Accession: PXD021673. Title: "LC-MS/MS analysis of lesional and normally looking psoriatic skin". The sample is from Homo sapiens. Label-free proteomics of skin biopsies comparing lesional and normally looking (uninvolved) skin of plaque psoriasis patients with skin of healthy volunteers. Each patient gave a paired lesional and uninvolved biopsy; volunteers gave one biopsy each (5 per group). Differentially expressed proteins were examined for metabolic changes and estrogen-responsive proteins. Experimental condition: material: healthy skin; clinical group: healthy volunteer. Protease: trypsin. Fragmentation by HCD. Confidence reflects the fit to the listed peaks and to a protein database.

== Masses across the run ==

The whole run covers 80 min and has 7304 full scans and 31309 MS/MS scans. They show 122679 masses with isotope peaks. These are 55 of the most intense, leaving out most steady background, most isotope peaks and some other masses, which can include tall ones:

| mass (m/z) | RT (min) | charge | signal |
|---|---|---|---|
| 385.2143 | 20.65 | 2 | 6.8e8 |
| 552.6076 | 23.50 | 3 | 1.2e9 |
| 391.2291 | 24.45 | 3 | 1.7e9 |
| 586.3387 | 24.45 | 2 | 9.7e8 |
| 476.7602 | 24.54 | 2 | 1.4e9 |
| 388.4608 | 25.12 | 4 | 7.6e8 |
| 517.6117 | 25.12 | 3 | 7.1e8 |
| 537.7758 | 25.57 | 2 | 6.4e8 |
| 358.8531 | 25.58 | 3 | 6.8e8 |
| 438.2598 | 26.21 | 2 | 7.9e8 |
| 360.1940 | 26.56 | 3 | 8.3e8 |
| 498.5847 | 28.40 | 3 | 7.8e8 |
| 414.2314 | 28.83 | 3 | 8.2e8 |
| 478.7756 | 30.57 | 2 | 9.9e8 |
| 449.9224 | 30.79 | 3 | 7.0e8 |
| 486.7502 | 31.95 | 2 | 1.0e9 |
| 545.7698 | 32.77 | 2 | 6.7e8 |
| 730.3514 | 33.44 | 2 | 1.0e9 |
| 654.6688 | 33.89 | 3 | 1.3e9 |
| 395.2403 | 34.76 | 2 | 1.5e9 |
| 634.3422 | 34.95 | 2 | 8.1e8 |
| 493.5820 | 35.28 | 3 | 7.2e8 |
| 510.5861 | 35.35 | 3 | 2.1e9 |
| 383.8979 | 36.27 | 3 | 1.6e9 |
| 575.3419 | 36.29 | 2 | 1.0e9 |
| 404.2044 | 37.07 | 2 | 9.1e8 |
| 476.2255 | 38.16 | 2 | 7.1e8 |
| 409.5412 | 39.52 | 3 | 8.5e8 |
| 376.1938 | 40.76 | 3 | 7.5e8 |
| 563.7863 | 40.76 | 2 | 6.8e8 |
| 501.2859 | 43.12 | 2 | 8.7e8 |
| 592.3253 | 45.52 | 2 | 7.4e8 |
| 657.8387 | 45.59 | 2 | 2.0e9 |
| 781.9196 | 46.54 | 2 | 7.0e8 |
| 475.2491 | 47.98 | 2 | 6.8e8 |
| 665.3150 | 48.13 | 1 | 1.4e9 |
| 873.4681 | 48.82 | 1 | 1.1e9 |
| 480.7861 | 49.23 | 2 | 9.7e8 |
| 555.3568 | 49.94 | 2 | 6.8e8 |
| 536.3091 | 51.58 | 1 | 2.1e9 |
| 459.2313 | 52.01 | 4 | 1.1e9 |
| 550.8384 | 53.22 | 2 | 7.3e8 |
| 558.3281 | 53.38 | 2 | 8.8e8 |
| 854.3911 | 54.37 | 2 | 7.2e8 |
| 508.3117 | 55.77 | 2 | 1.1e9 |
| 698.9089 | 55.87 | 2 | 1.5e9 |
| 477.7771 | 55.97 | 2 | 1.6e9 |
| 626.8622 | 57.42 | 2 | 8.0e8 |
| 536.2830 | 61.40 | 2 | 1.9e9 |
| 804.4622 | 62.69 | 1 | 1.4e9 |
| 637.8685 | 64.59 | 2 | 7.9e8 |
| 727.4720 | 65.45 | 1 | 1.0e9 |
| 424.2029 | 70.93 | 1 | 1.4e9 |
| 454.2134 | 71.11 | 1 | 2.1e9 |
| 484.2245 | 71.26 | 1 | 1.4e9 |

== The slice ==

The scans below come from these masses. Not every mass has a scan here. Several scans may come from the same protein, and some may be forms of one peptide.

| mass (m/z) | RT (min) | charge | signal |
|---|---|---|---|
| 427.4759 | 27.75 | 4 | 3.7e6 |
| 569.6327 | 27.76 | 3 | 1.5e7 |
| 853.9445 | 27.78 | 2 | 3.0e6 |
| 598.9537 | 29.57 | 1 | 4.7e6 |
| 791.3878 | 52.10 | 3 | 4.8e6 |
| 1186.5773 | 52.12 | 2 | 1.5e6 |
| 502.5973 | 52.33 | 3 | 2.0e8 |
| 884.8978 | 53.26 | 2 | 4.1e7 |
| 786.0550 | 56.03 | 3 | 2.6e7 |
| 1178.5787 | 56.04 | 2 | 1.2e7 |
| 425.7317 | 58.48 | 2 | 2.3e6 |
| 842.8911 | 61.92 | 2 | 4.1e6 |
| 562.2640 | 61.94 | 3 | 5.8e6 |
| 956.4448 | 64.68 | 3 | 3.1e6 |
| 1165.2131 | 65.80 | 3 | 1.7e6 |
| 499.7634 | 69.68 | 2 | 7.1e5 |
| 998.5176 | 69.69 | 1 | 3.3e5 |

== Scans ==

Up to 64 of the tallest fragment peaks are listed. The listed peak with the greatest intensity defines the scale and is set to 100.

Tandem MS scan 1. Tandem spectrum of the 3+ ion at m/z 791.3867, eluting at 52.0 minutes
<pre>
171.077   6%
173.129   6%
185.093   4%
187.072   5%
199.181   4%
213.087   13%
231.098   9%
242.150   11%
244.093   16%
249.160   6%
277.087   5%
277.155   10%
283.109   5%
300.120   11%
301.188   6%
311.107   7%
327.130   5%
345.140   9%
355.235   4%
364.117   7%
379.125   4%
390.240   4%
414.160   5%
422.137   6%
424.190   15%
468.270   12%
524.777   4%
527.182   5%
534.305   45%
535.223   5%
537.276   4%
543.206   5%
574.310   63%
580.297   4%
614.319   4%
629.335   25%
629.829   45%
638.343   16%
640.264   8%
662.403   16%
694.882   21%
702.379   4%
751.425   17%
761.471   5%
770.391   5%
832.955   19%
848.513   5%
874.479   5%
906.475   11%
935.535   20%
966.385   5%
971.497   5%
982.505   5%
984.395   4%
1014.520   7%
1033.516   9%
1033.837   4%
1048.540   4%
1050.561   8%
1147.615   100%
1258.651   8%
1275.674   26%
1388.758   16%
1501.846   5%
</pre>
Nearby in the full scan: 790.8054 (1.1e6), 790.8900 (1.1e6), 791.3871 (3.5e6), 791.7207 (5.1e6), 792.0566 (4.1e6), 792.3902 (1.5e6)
Putative peptide: GGETSEM(ox)YLIQPDSSVKPYRV [99%]
From: Fibrinogen beta chain (FGB, P02675)
Peaks accounted for: [(534.31, "y4"), (662.40, "y5"), (761.47, "y6"), (935.54, "y8"), (468.27, "y8(2+)"), (1050.56, "y9"), (1147.62, "y10"), (574.31, "y10(2+)"), (1275.67, "y11"), (638.34, "y11(2+)"), (1388.76, "y12"), (694.88, "y12(2+)"), (1501.85, "y13"), (751.43, "y13(2+)"), (832.96, "y14(2+)"), (906.48, "y15(2+)"), (1014.52, "y17(2+)"), (244.09, "b3"), (345.14, "b4"), (984.40, "b9"), (1258.65, "y11-17"), (629.34, "y11-18(2+)"), (629.83, "y11-17(2+)"), (874.48, "y15-64(2+)"), (327.13, "b4-18"), (414.16, "b5-18"), (543.21, "b6-18"), (966.39, "b9-18"), (185.09, "internal PD-28"), (187.07, "internal GE"), (213.09, "internal PD"), (231.10, "internal ET"), (242.15, "internal IQ"), (249.16, "internal YL-28"), (277.09, "internal EM(ox)"), (277.16, "internal YL"), (283.11, "internal M(ox)Y-28"), (300.12, "internal PDS"), (311.11, "internal M(ox)Y"), (355.24, "internal LIQ"), (364.12, "internal SEM(ox)"), (390.24, "internal YLI"), (424.19, "internal M(ox)YL"), (527.18, "internal SEM(ox)Y"), (537.28, "internal M(ox)YLI"), (614.32, "internal PDSSVK")]

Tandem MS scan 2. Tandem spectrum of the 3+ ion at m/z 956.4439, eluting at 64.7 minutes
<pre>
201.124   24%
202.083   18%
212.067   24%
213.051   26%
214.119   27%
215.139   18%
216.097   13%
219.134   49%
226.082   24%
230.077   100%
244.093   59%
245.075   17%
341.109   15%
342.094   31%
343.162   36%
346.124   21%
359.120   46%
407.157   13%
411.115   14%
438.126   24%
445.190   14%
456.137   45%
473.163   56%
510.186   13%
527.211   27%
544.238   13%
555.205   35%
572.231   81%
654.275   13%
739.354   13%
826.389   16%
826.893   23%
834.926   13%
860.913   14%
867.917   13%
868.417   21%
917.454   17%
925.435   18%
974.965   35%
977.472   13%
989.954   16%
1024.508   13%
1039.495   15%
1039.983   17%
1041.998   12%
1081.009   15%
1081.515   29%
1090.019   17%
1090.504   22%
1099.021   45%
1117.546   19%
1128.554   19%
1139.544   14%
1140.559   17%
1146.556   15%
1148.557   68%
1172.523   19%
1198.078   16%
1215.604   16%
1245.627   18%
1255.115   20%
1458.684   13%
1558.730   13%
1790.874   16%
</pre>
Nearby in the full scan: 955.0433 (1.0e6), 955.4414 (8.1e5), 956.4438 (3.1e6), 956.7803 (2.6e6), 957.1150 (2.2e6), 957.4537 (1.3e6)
Putative peptide: DNENVVNEYSSELEKHQLYIDETV [99%]
From: Fibrinogen beta chain (FGB, P02675)
Peaks accounted for: [(219.13, "y2"), (739.35, "y6"), (1117.55, "y9"), (1245.63, "y10"), (1790.87, "y15"), (977.47, "y16(2+)"), (1042.00, "y17(2+)"), (1099.02, "y18(2+)"), (1148.56, "y19(2+)"), (1198.08, "y20(2+)"), (1255.12, "y21(2+)"), (230.08, "b2"), (359.12, "b3"), (473.16, "b4"), (572.23, "b5"), (201.12, "y2-18"), (445.19, "y4-18"), (1090.02, "y18-18(2+)"), (1090.50, "y18-17(2+)"), (1139.54, "y19-18(2+)"), (212.07, "b2-18"), (213.05, "b2-17"), (341.11, "b3-18"), (342.09, "b3-17"), (456.14, "b4-17"), (555.21, "b5-17"), (654.28, "b6-17"), (202.08, "a2"), (544.24, "a5"), (214.12, "internal NV"), (216.10, "internal NE-28"), (226.08, "internal NE-18"), (244.09, "internal NE"), (245.08, "internal DE"), (343.16, "internal ENV"), (346.12, "internal DET"), (407.16, "internal NEY")]

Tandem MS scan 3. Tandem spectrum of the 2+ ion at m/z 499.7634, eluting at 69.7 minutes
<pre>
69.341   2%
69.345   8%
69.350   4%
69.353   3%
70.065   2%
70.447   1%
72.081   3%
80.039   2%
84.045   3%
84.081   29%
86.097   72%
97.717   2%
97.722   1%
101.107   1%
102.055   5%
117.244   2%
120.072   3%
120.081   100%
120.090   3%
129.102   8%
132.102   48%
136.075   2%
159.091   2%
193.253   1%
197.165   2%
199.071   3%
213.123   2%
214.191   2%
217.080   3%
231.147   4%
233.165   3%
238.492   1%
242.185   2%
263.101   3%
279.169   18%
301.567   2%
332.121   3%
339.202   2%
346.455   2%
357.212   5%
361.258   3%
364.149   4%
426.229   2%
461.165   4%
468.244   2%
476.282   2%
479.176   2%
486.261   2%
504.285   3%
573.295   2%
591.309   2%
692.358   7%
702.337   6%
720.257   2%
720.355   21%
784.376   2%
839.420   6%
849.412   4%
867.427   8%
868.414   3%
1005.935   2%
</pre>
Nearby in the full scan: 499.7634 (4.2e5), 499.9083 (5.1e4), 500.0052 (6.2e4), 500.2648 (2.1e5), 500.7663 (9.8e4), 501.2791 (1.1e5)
Putative peptide: KIDFSEFL [99%]
From: Protein S100-A7 (S100A7, P31151) (or a close relative)
Peaks accounted for: [(132.10, "y1"), (279.17, "y2"), (242.19, "b2"), (357.21, "b3"), (504.29, "b4"), (591.31, "b5"), (720.36, "b6"), (867.43, "b7"), (339.20, "b3-18"), (573.30, "b5-18"), (702.34, "b6-18"), (849.41, "b7-18"), (101.11, "a1"), (214.19, "a2"), (476.28, "a4"), (692.36, "a6"), (199.07, "internal SE-18"), (217.08, "internal SE"), (263.10, "internal DF"), (364.15, "internal FSE"), (479.18, "internal DFSE"), (84.05, "immonium E-18"), (84.08, "immonium K-17"), (86.10, "immonium L/I"), (102.06, "immonium E"), (120.08, "immonium F")]

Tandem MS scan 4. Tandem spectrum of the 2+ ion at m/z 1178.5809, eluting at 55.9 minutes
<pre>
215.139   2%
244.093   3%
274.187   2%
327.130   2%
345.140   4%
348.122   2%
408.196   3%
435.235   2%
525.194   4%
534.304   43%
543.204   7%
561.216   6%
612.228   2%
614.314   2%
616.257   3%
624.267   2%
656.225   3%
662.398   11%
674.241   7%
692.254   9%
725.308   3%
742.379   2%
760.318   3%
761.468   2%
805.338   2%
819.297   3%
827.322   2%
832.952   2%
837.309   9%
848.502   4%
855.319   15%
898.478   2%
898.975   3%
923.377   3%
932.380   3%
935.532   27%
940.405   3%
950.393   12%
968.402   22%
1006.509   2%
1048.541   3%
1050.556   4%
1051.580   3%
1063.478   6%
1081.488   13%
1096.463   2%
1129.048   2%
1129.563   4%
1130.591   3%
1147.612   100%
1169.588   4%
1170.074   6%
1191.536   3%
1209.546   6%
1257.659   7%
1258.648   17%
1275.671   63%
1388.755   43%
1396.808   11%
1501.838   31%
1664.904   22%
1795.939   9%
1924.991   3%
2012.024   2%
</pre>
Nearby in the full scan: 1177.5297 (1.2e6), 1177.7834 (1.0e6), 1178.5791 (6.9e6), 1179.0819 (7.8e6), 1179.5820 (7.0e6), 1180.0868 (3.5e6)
Compared with scan 1, this peptide measures about 15.99 Da lighter. Shared peaks include that scan's y6, y8, y9, y10, y11, y12, y13 and y14(2+). Shifted by that mass, divided by the ion's charge: scan 1's b9 to 968.40, y15(2+) to 898.48, y17(2+) to 1006.51.
Putative peptide: GGETSEMYLIQPDSSVKPYRV [99%]
From: Fibrinogen beta chain (FGB, P02675)
Peaks accounted for: [(274.19, "y2"), (534.30, "y4"), (662.40, "y5"), (761.47, "y6"), (848.50, "y7"), (935.53, "y8"), (1050.56, "y9"), (1147.61, "y10"), (1275.67, "y11"), (1388.76, "y12"), (1501.84, "y13"), (1664.90, "y14"), (832.95, "y14(2+)"), (1795.94, "y15"), (898.48, "y15(2+)"), (1924.99, "y16"), (2012.02, "y17"), (1006.51, "y17(2+)"), (244.09, "b3"), (345.14, "b4"), (561.22, "b6"), (692.25, "b7"), (855.32, "b8"), (968.40, "b9"), (1081.49, "b10"), (1209.55, "b11"), (1130.59, "y10-17"), (1257.66, "y11-18"), (1258.65, "y11-17"), (327.13, "b4-18"), (543.20, "b6-18"), (674.24, "b7-18"), (837.31, "b8-18"), (950.39, "b9-18"), (1063.48, "b10-18"), (1191.54, "b11-18"), (827.32, "a8"), (940.41, "a9"), (1170.07, "precursor-17(2+)"), (348.12, "internal SEM"), (408.20, "internal MYL"), (614.31, "internal PDSSVK"), (898.98, "y15(2+)+i")]

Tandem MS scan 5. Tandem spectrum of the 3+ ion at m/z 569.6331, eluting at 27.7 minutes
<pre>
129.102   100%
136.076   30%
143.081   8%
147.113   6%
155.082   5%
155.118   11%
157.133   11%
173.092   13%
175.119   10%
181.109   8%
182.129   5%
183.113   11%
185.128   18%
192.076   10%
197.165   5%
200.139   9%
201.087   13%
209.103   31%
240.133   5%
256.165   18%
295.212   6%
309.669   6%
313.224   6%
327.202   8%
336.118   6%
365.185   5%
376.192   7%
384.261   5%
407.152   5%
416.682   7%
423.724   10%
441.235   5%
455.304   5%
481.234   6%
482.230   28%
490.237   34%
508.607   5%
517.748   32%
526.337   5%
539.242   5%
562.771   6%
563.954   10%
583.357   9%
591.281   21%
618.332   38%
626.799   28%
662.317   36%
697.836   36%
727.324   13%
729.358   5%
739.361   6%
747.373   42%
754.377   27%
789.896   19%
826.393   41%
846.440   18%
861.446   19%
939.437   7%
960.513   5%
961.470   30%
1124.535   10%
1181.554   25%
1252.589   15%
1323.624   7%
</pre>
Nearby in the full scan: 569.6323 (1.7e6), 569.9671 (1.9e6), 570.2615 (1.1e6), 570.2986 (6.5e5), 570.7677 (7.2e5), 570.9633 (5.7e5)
Putative peptide: KALAAAGYDVEKNNSR [99%]
From: Histone H1.4 (H1-4, P10412) (or a close relative)
Peaks accounted for: [(175.12, "y1"), (376.19, "y3"), (490.24, "y4"), (618.33, "y5"), (309.67, "y5(2+)"), (747.37, "y6"), (846.44, "y7"), (423.72, "y7(2+)"), (961.47, "y8"), (481.23, "y8(2+)"), (1124.54, "y9"), (562.77, "y9(2+)"), (1181.55, "y10"), (591.28, "y10(2+)"), (1252.59, "y11"), (626.80, "y11(2+)"), (1323.62, "y12"), (662.32, "y12(2+)"), (697.84, "y13(2+)"), (754.38, "y14(2+)"), (789.90, "y15(2+)"), (200.14, "b2"), (313.22, "b3"), (384.26, "b4"), (526.34, "b6"), (583.36, "b7"), (861.45, "b9"), (960.51, "b10"), (729.36, "y6-18"), (365.19, "y6-18(2+)"), (182.13, "b2-18"), (183.11, "b2-17"), (295.21, "b3-18"), (563.95, "precursor-17(3+)"), (143.08, "internal AA"), (157.13, "internal AL-28"), (185.13, "internal AL"), (256.17, "internal ALA"), (327.20, "internal ALAA"), (336.12, "internal GYD"), (136.08, "immonium Y")]

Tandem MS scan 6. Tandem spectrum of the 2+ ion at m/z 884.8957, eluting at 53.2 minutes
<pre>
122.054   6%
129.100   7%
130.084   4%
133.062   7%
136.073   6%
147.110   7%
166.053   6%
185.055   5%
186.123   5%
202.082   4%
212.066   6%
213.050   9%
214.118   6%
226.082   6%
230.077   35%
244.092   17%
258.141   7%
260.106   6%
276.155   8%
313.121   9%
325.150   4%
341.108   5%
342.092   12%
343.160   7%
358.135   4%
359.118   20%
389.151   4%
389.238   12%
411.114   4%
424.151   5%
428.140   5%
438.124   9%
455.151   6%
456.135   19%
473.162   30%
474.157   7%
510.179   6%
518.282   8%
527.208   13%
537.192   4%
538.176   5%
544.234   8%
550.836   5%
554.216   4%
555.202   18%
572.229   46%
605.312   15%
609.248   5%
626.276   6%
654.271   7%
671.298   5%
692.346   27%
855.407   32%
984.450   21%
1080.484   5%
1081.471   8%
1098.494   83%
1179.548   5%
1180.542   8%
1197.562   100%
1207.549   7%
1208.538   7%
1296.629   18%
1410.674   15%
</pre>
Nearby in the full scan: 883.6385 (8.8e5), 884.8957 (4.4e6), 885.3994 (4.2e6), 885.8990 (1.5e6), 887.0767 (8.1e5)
Relative to scan 2, the neutral mass is about 1098.53 Da lighter. The peaks in common include scan 2's b2, b3, b4 and b5. Shifted by that mass: scan 2's y15 to 692.35 (y6 here).
Putative peptide: DNENVVNEYSSELEK [99%]
From: Fibrinogen beta chain (FGB, P02675)
Peaks accounted for: [(147.11, "y1"), (276.16, "y2"), (389.24, "y3"), (518.28, "y4"), (605.31, "y5"), (692.35, "y6"), (855.41, "y7"), (984.45, "y8"), (1098.49, "y9"), (1197.56, "y10"), (1296.63, "y11"), (1410.67, "y12"), (230.08, "b2"), (359.12, "b3"), (473.16, "b4"), (572.23, "b5"), (671.30, "b6"), (130.08, "y1-17"), (258.14, "y2-18"), (1080.48, "y9-18"), (1081.47, "y9-17"), (1179.55, "y10-18"), (1180.54, "y10-17"), (212.07, "b2-18"), (213.05, "b2-17"), (341.11, "b3-18"), (342.09, "b3-17"), (455.15, "b4-18"), (456.14, "b4-17"), (554.22, "b5-18"), (555.20, "b5-17"), (654.27, "b6-17"), (202.08, "a2"), (544.23, "a5"), (186.12, "internal NV-28"), (214.12, "internal NV"), (226.08, "internal NE-18"), (244.09, "internal NE"), (325.15, "internal ENV-18"), (343.16, "internal ENV"), (358.14, "internal NEN"), (136.07, "immonium Y")]

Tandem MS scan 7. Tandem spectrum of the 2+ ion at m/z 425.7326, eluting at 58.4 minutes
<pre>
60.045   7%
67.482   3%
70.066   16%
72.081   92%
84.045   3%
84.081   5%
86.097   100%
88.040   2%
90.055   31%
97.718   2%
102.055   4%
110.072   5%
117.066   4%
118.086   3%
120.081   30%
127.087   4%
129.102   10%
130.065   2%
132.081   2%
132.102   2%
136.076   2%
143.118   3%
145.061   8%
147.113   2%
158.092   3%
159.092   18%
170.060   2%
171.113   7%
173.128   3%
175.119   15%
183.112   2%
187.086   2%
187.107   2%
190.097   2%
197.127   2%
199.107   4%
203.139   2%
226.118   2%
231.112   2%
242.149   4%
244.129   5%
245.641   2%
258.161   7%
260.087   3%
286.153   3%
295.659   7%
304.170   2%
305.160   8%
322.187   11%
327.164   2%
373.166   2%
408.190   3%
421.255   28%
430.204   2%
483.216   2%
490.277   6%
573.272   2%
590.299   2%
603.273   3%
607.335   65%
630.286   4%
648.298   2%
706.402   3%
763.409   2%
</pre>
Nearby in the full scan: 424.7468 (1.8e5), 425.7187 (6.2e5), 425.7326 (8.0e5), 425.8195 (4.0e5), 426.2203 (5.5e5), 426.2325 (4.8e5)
Putative peptide: SGVWVFR [98%]
From: Elongation factor 1-gamma (EEF1G, P26641)
Peaks accounted for: [(175.12, "y1"), (322.19, "y2"), (421.26, "y3"), (607.34, "y4"), (304.17, "y4(2+)"), (706.40, "y5"), (145.06, "b2"), (244.13, "b3"), (430.20, "b4"), (158.09, "y1-17"), (305.16, "y2-17"), (295.66, "y4-17(2+)"), (226.12, "b3-18"), (60.05, "a1"), (117.07, "a2"), (258.16, "internal VW-28"), (286.15, "internal VW"), (72.08, "immonium V"), (120.08, "immonium F"), (159.09, "immonium W")]

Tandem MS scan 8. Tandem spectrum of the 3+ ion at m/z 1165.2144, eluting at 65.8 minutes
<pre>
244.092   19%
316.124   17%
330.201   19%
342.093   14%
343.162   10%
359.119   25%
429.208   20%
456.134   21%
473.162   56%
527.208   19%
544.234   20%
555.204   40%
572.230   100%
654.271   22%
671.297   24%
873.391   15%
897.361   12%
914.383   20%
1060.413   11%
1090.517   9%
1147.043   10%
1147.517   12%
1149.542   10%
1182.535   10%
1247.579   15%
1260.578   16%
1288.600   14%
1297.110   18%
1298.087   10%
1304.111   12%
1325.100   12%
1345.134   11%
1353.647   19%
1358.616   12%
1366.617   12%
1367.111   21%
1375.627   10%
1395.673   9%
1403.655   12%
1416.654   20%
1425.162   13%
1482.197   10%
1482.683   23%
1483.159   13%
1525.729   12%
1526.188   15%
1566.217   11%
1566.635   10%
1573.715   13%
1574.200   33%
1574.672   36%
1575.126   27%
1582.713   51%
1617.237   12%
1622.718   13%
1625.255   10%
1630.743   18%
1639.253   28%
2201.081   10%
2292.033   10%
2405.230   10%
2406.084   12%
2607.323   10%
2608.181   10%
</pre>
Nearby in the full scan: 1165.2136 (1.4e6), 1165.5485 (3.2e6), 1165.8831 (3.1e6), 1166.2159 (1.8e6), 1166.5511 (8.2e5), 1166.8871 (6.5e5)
Relative to scan 2, the neutral mass is about 626.31 Da heavier. Recurring here: that scan's b3, b4 and b5.
Putative peptide: DNENVVNEYSSELEKHQLYIDETVNSNIPT [90%]
From: Fibrinogen beta chain (FGB, P02675)
Peaks accounted for: [(330.20, "y3"), (359.12, "b3"), (473.16, "b4"), (572.23, "b5"), (671.30, "b6"), (914.38, "b8"), (2292.03, "b19"), (1260.58, "b21(2+)"), (1325.10, "b22(2+)"), (1375.63, "b23(2+)"), (1425.16, "b24(2+)"), (1582.71, "b27(2+)"), (1639.25, "b28(2+)"), (1403.66, "y24-17(2+)"), (342.09, "b3-17"), (456.13, "b4-17"), (555.20, "b5-17"), (654.27, "b6-17"), (897.36, "b8-17"), (1060.41, "b9-17"), (1366.62, "b23-18(2+)"), (1367.11, "b23-17(2+)"), (1416.65, "b24-17(2+)"), (1573.72, "b27-18(2+)"), (1574.20, "b27-17(2+)"), (1630.74, "b28-17(2+)"), (544.23, "a5"), (244.09, "internal NE"), (316.12, "internal NSN"), (343.16, "internal ENV"), (429.21, "internal NSNI")]

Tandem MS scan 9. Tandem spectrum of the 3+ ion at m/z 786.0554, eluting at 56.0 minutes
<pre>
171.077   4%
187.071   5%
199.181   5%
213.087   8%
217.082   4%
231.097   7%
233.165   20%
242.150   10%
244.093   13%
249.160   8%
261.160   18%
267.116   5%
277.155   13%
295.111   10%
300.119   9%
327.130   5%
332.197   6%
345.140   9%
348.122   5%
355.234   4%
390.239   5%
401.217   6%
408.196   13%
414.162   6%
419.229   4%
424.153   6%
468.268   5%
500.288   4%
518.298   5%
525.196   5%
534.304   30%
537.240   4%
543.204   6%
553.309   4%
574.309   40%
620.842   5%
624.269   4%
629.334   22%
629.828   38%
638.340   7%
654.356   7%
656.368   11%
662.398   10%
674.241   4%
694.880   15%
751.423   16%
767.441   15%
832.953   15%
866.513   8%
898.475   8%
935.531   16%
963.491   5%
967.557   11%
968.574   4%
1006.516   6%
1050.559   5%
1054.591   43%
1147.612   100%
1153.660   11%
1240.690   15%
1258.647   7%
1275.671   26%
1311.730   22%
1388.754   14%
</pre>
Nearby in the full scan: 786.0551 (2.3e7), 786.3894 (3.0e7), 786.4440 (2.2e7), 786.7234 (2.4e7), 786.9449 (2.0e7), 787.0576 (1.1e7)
Same neutral mass as scan 4, in a different charge state and at about the same time. Recurring here: scan 4's y8, y9, y10, y11, y12, y14(2+), y15(2+) and y17(2+).
Putative peptide: GGETSEMYLIQPDSSVKPYRV [99%]
From: Fibrinogen beta chain (FGB, P02675)
Peaks accounted for: [(534.30, "y4"), (662.40, "y5"), (935.53, "y8"), (468.27, "y8(2+)"), (1050.56, "y9"), (1147.61, "y10"), (574.31, "y10(2+)"), (1275.67, "y11"), (638.34, "y11(2+)"), (1388.75, "y12"), (694.88, "y12(2+)"), (751.42, "y13(2+)"), (832.95, "y14(2+)"), (898.48, "y15(2+)"), (1006.52, "y17(2+)"), (244.09, "b3"), (345.14, "b4"), (1258.65, "y11-17"), (629.33, "y11-18(2+)"), (629.83, "y11-17(2+)"), (327.13, "b4-18"), (414.16, "b5-18"), (543.20, "b6-18"), (674.24, "b7-18"), (187.07, "internal GE"), (213.09, "internal PD"), (217.08, "internal SE"), (231.10, "internal ET"), (242.15, "internal IQ"), (249.16, "internal YL-28"), (267.12, "internal MY-28"), (277.16, "internal YL"), (295.11, "internal MY"), (300.12, "internal PDS"), (348.12, "internal SEM"), (355.23, "internal LIQ"), (390.24, "internal YLI"), (408.20, "internal MYL"), (424.15, "internal EMY"), (518.30, "internal YLIQ"), (537.24, "internal EMYL")]

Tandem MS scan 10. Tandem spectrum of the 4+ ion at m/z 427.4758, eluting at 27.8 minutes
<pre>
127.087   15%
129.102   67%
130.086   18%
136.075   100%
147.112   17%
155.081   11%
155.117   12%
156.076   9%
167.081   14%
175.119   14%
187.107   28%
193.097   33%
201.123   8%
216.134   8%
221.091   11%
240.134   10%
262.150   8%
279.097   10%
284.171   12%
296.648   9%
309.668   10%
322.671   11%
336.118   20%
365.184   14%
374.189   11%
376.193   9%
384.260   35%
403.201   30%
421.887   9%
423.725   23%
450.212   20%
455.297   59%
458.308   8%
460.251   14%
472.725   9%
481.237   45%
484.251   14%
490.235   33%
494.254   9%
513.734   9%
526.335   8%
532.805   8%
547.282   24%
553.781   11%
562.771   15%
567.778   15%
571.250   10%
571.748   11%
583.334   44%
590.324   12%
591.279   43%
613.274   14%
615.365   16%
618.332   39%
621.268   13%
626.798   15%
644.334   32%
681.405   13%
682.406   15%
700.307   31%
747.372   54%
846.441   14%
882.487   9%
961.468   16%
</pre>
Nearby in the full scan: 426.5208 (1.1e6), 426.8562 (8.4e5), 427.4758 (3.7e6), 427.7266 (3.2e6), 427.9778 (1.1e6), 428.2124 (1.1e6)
Same neutral mass as scan 5, in a different charge state and at about the same time. Shared peaks include that scan's y6, y7, y7(2+), y8, y8(2+), y9(2+), y10(2+) and y11(2+).
Putative peptide: KALAAAGYDVEKNNSR [99%]
From: Histone H1.4 (H1-4, P10412) (or a close relative)
Peaks accounted for: [(175.12, "y1"), (262.15, "y2"), (376.19, "y3"), (490.24, "y4"), (618.33, "y5"), (309.67, "y5(2+)"), (747.37, "y6"), (374.19, "y6(2+)"), (846.44, "y7"), (423.73, "y7(2+)"), (961.47, "y8"), (481.24, "y8(2+)"), (562.77, "y9(2+)"), (591.28, "y10(2+)"), (626.80, "y11(2+)"), (384.26, "b4"), (455.30, "b5"), (526.34, "b6"), (365.18, "y6-18(2+)"), (472.73, "y8-17(2+)"), (193.10, "internal GY-28"), (221.09, "internal GY"), (279.10, "internal YD"), (336.12, "internal GYD"), (136.08, "immonium Y")]

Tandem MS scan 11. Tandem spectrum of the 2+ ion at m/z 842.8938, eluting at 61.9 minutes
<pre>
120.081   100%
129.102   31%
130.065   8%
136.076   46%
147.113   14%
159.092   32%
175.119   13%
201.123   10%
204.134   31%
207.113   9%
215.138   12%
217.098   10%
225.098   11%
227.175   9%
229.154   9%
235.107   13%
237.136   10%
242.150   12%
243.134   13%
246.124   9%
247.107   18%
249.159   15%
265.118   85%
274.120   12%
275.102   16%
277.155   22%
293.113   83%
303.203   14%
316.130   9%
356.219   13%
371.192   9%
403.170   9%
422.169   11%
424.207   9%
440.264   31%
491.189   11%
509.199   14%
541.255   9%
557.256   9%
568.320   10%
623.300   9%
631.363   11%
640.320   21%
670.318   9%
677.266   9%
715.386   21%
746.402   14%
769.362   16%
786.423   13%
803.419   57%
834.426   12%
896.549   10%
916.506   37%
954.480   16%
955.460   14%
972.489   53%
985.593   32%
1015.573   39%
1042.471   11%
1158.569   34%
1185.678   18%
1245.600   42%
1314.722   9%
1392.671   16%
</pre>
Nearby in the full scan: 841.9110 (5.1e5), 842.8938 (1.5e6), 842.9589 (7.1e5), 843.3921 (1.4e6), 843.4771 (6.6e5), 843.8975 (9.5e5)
Putative peptide: EYFSWEGAFQHVGK [99%]
From: Elongation factor 1-gamma (EEF1G, P26641)
Peaks accounted for: [(147.11, "y1"), (204.13, "y2"), (303.20, "y3"), (440.26, "y4"), (568.32, "y5"), (715.39, "y6"), (786.42, "y7"), (972.49, "y9"), (1158.57, "y10"), (1245.60, "y11"), (623.30, "y11(2+)"), (1392.67, "y12"), (293.11, "b2"), (129.10, "y1-18"), (954.48, "y9-18"), (955.46, "y9-17"), (769.36, "y13-18(2+)"), (275.10, "b2-18"), (422.17, "b3-18"), (509.20, "b4-18"), (265.12, "a2"), (207.11, "internal FS-28"), (217.10, "internal FS-18"), (235.11, "internal FS"), (237.14, "internal HV"), (246.12, "internal SW-28"), (274.12, "internal SW"), (316.13, "internal WE"), (120.08, "immonium F"), (136.08, "immonium Y"), (159.09, "immonium W")]

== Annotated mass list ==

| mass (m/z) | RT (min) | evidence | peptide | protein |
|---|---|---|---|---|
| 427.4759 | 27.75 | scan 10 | KALAAAGYDVEKNNSR | H1-4 (or a close relative) |
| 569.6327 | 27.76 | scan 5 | KALAAAGYDVEKNNSR | H1-4 (or a close relative) |
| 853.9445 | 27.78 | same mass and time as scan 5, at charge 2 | KALAAAGYDVEKNNSR | H1-4 (or a close relative) |
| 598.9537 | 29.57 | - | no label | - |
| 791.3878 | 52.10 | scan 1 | GGETSEM(ox)YLIQPDSSVKPYRV | FGB |
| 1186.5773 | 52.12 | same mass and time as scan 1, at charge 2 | GGETSEM(ox)YLIQPDSSVKPYRV | FGB |
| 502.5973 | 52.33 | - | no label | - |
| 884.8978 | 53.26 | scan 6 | DNENVVNEYSSELEK | FGB |
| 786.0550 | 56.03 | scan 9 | GGETSEMYLIQPDSSVKPYRV | FGB |
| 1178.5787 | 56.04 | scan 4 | GGETSEMYLIQPDSSVKPYRV | FGB |
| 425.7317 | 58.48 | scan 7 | SGVWVFR | EEF1G |
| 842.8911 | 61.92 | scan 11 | EYFSWEGAFQHVGK | EEF1G |
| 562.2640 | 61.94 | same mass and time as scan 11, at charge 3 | EYFSWEGAFQHVGK | EEF1G |
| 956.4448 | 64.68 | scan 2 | DNENVVNEYSSELEKHQLYIDETV | FGB |
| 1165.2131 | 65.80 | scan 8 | DNENVVNEYSSELEKHQLYIDETVNSNIPT | FGB |
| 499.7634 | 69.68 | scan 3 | KIDFSEFL | S100A7 (or a close relative) |
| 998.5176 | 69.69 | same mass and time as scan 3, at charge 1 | KIDFSEFL | S100A7 (or a close relative) |

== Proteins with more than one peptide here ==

- Scans 1, 2, 4, 6, 8 and 9: 4 peptides of Fibrinogen beta chain (FGB, P02675). These scans cover residues 164-193 and 248-268 of its 491 residues.
- Scans 7 and 11: 2 peptides of Elongation factor 1-gamma (EEF1G, P26641). These scans cover residues 372-378 and 415-428 of its 437 residues.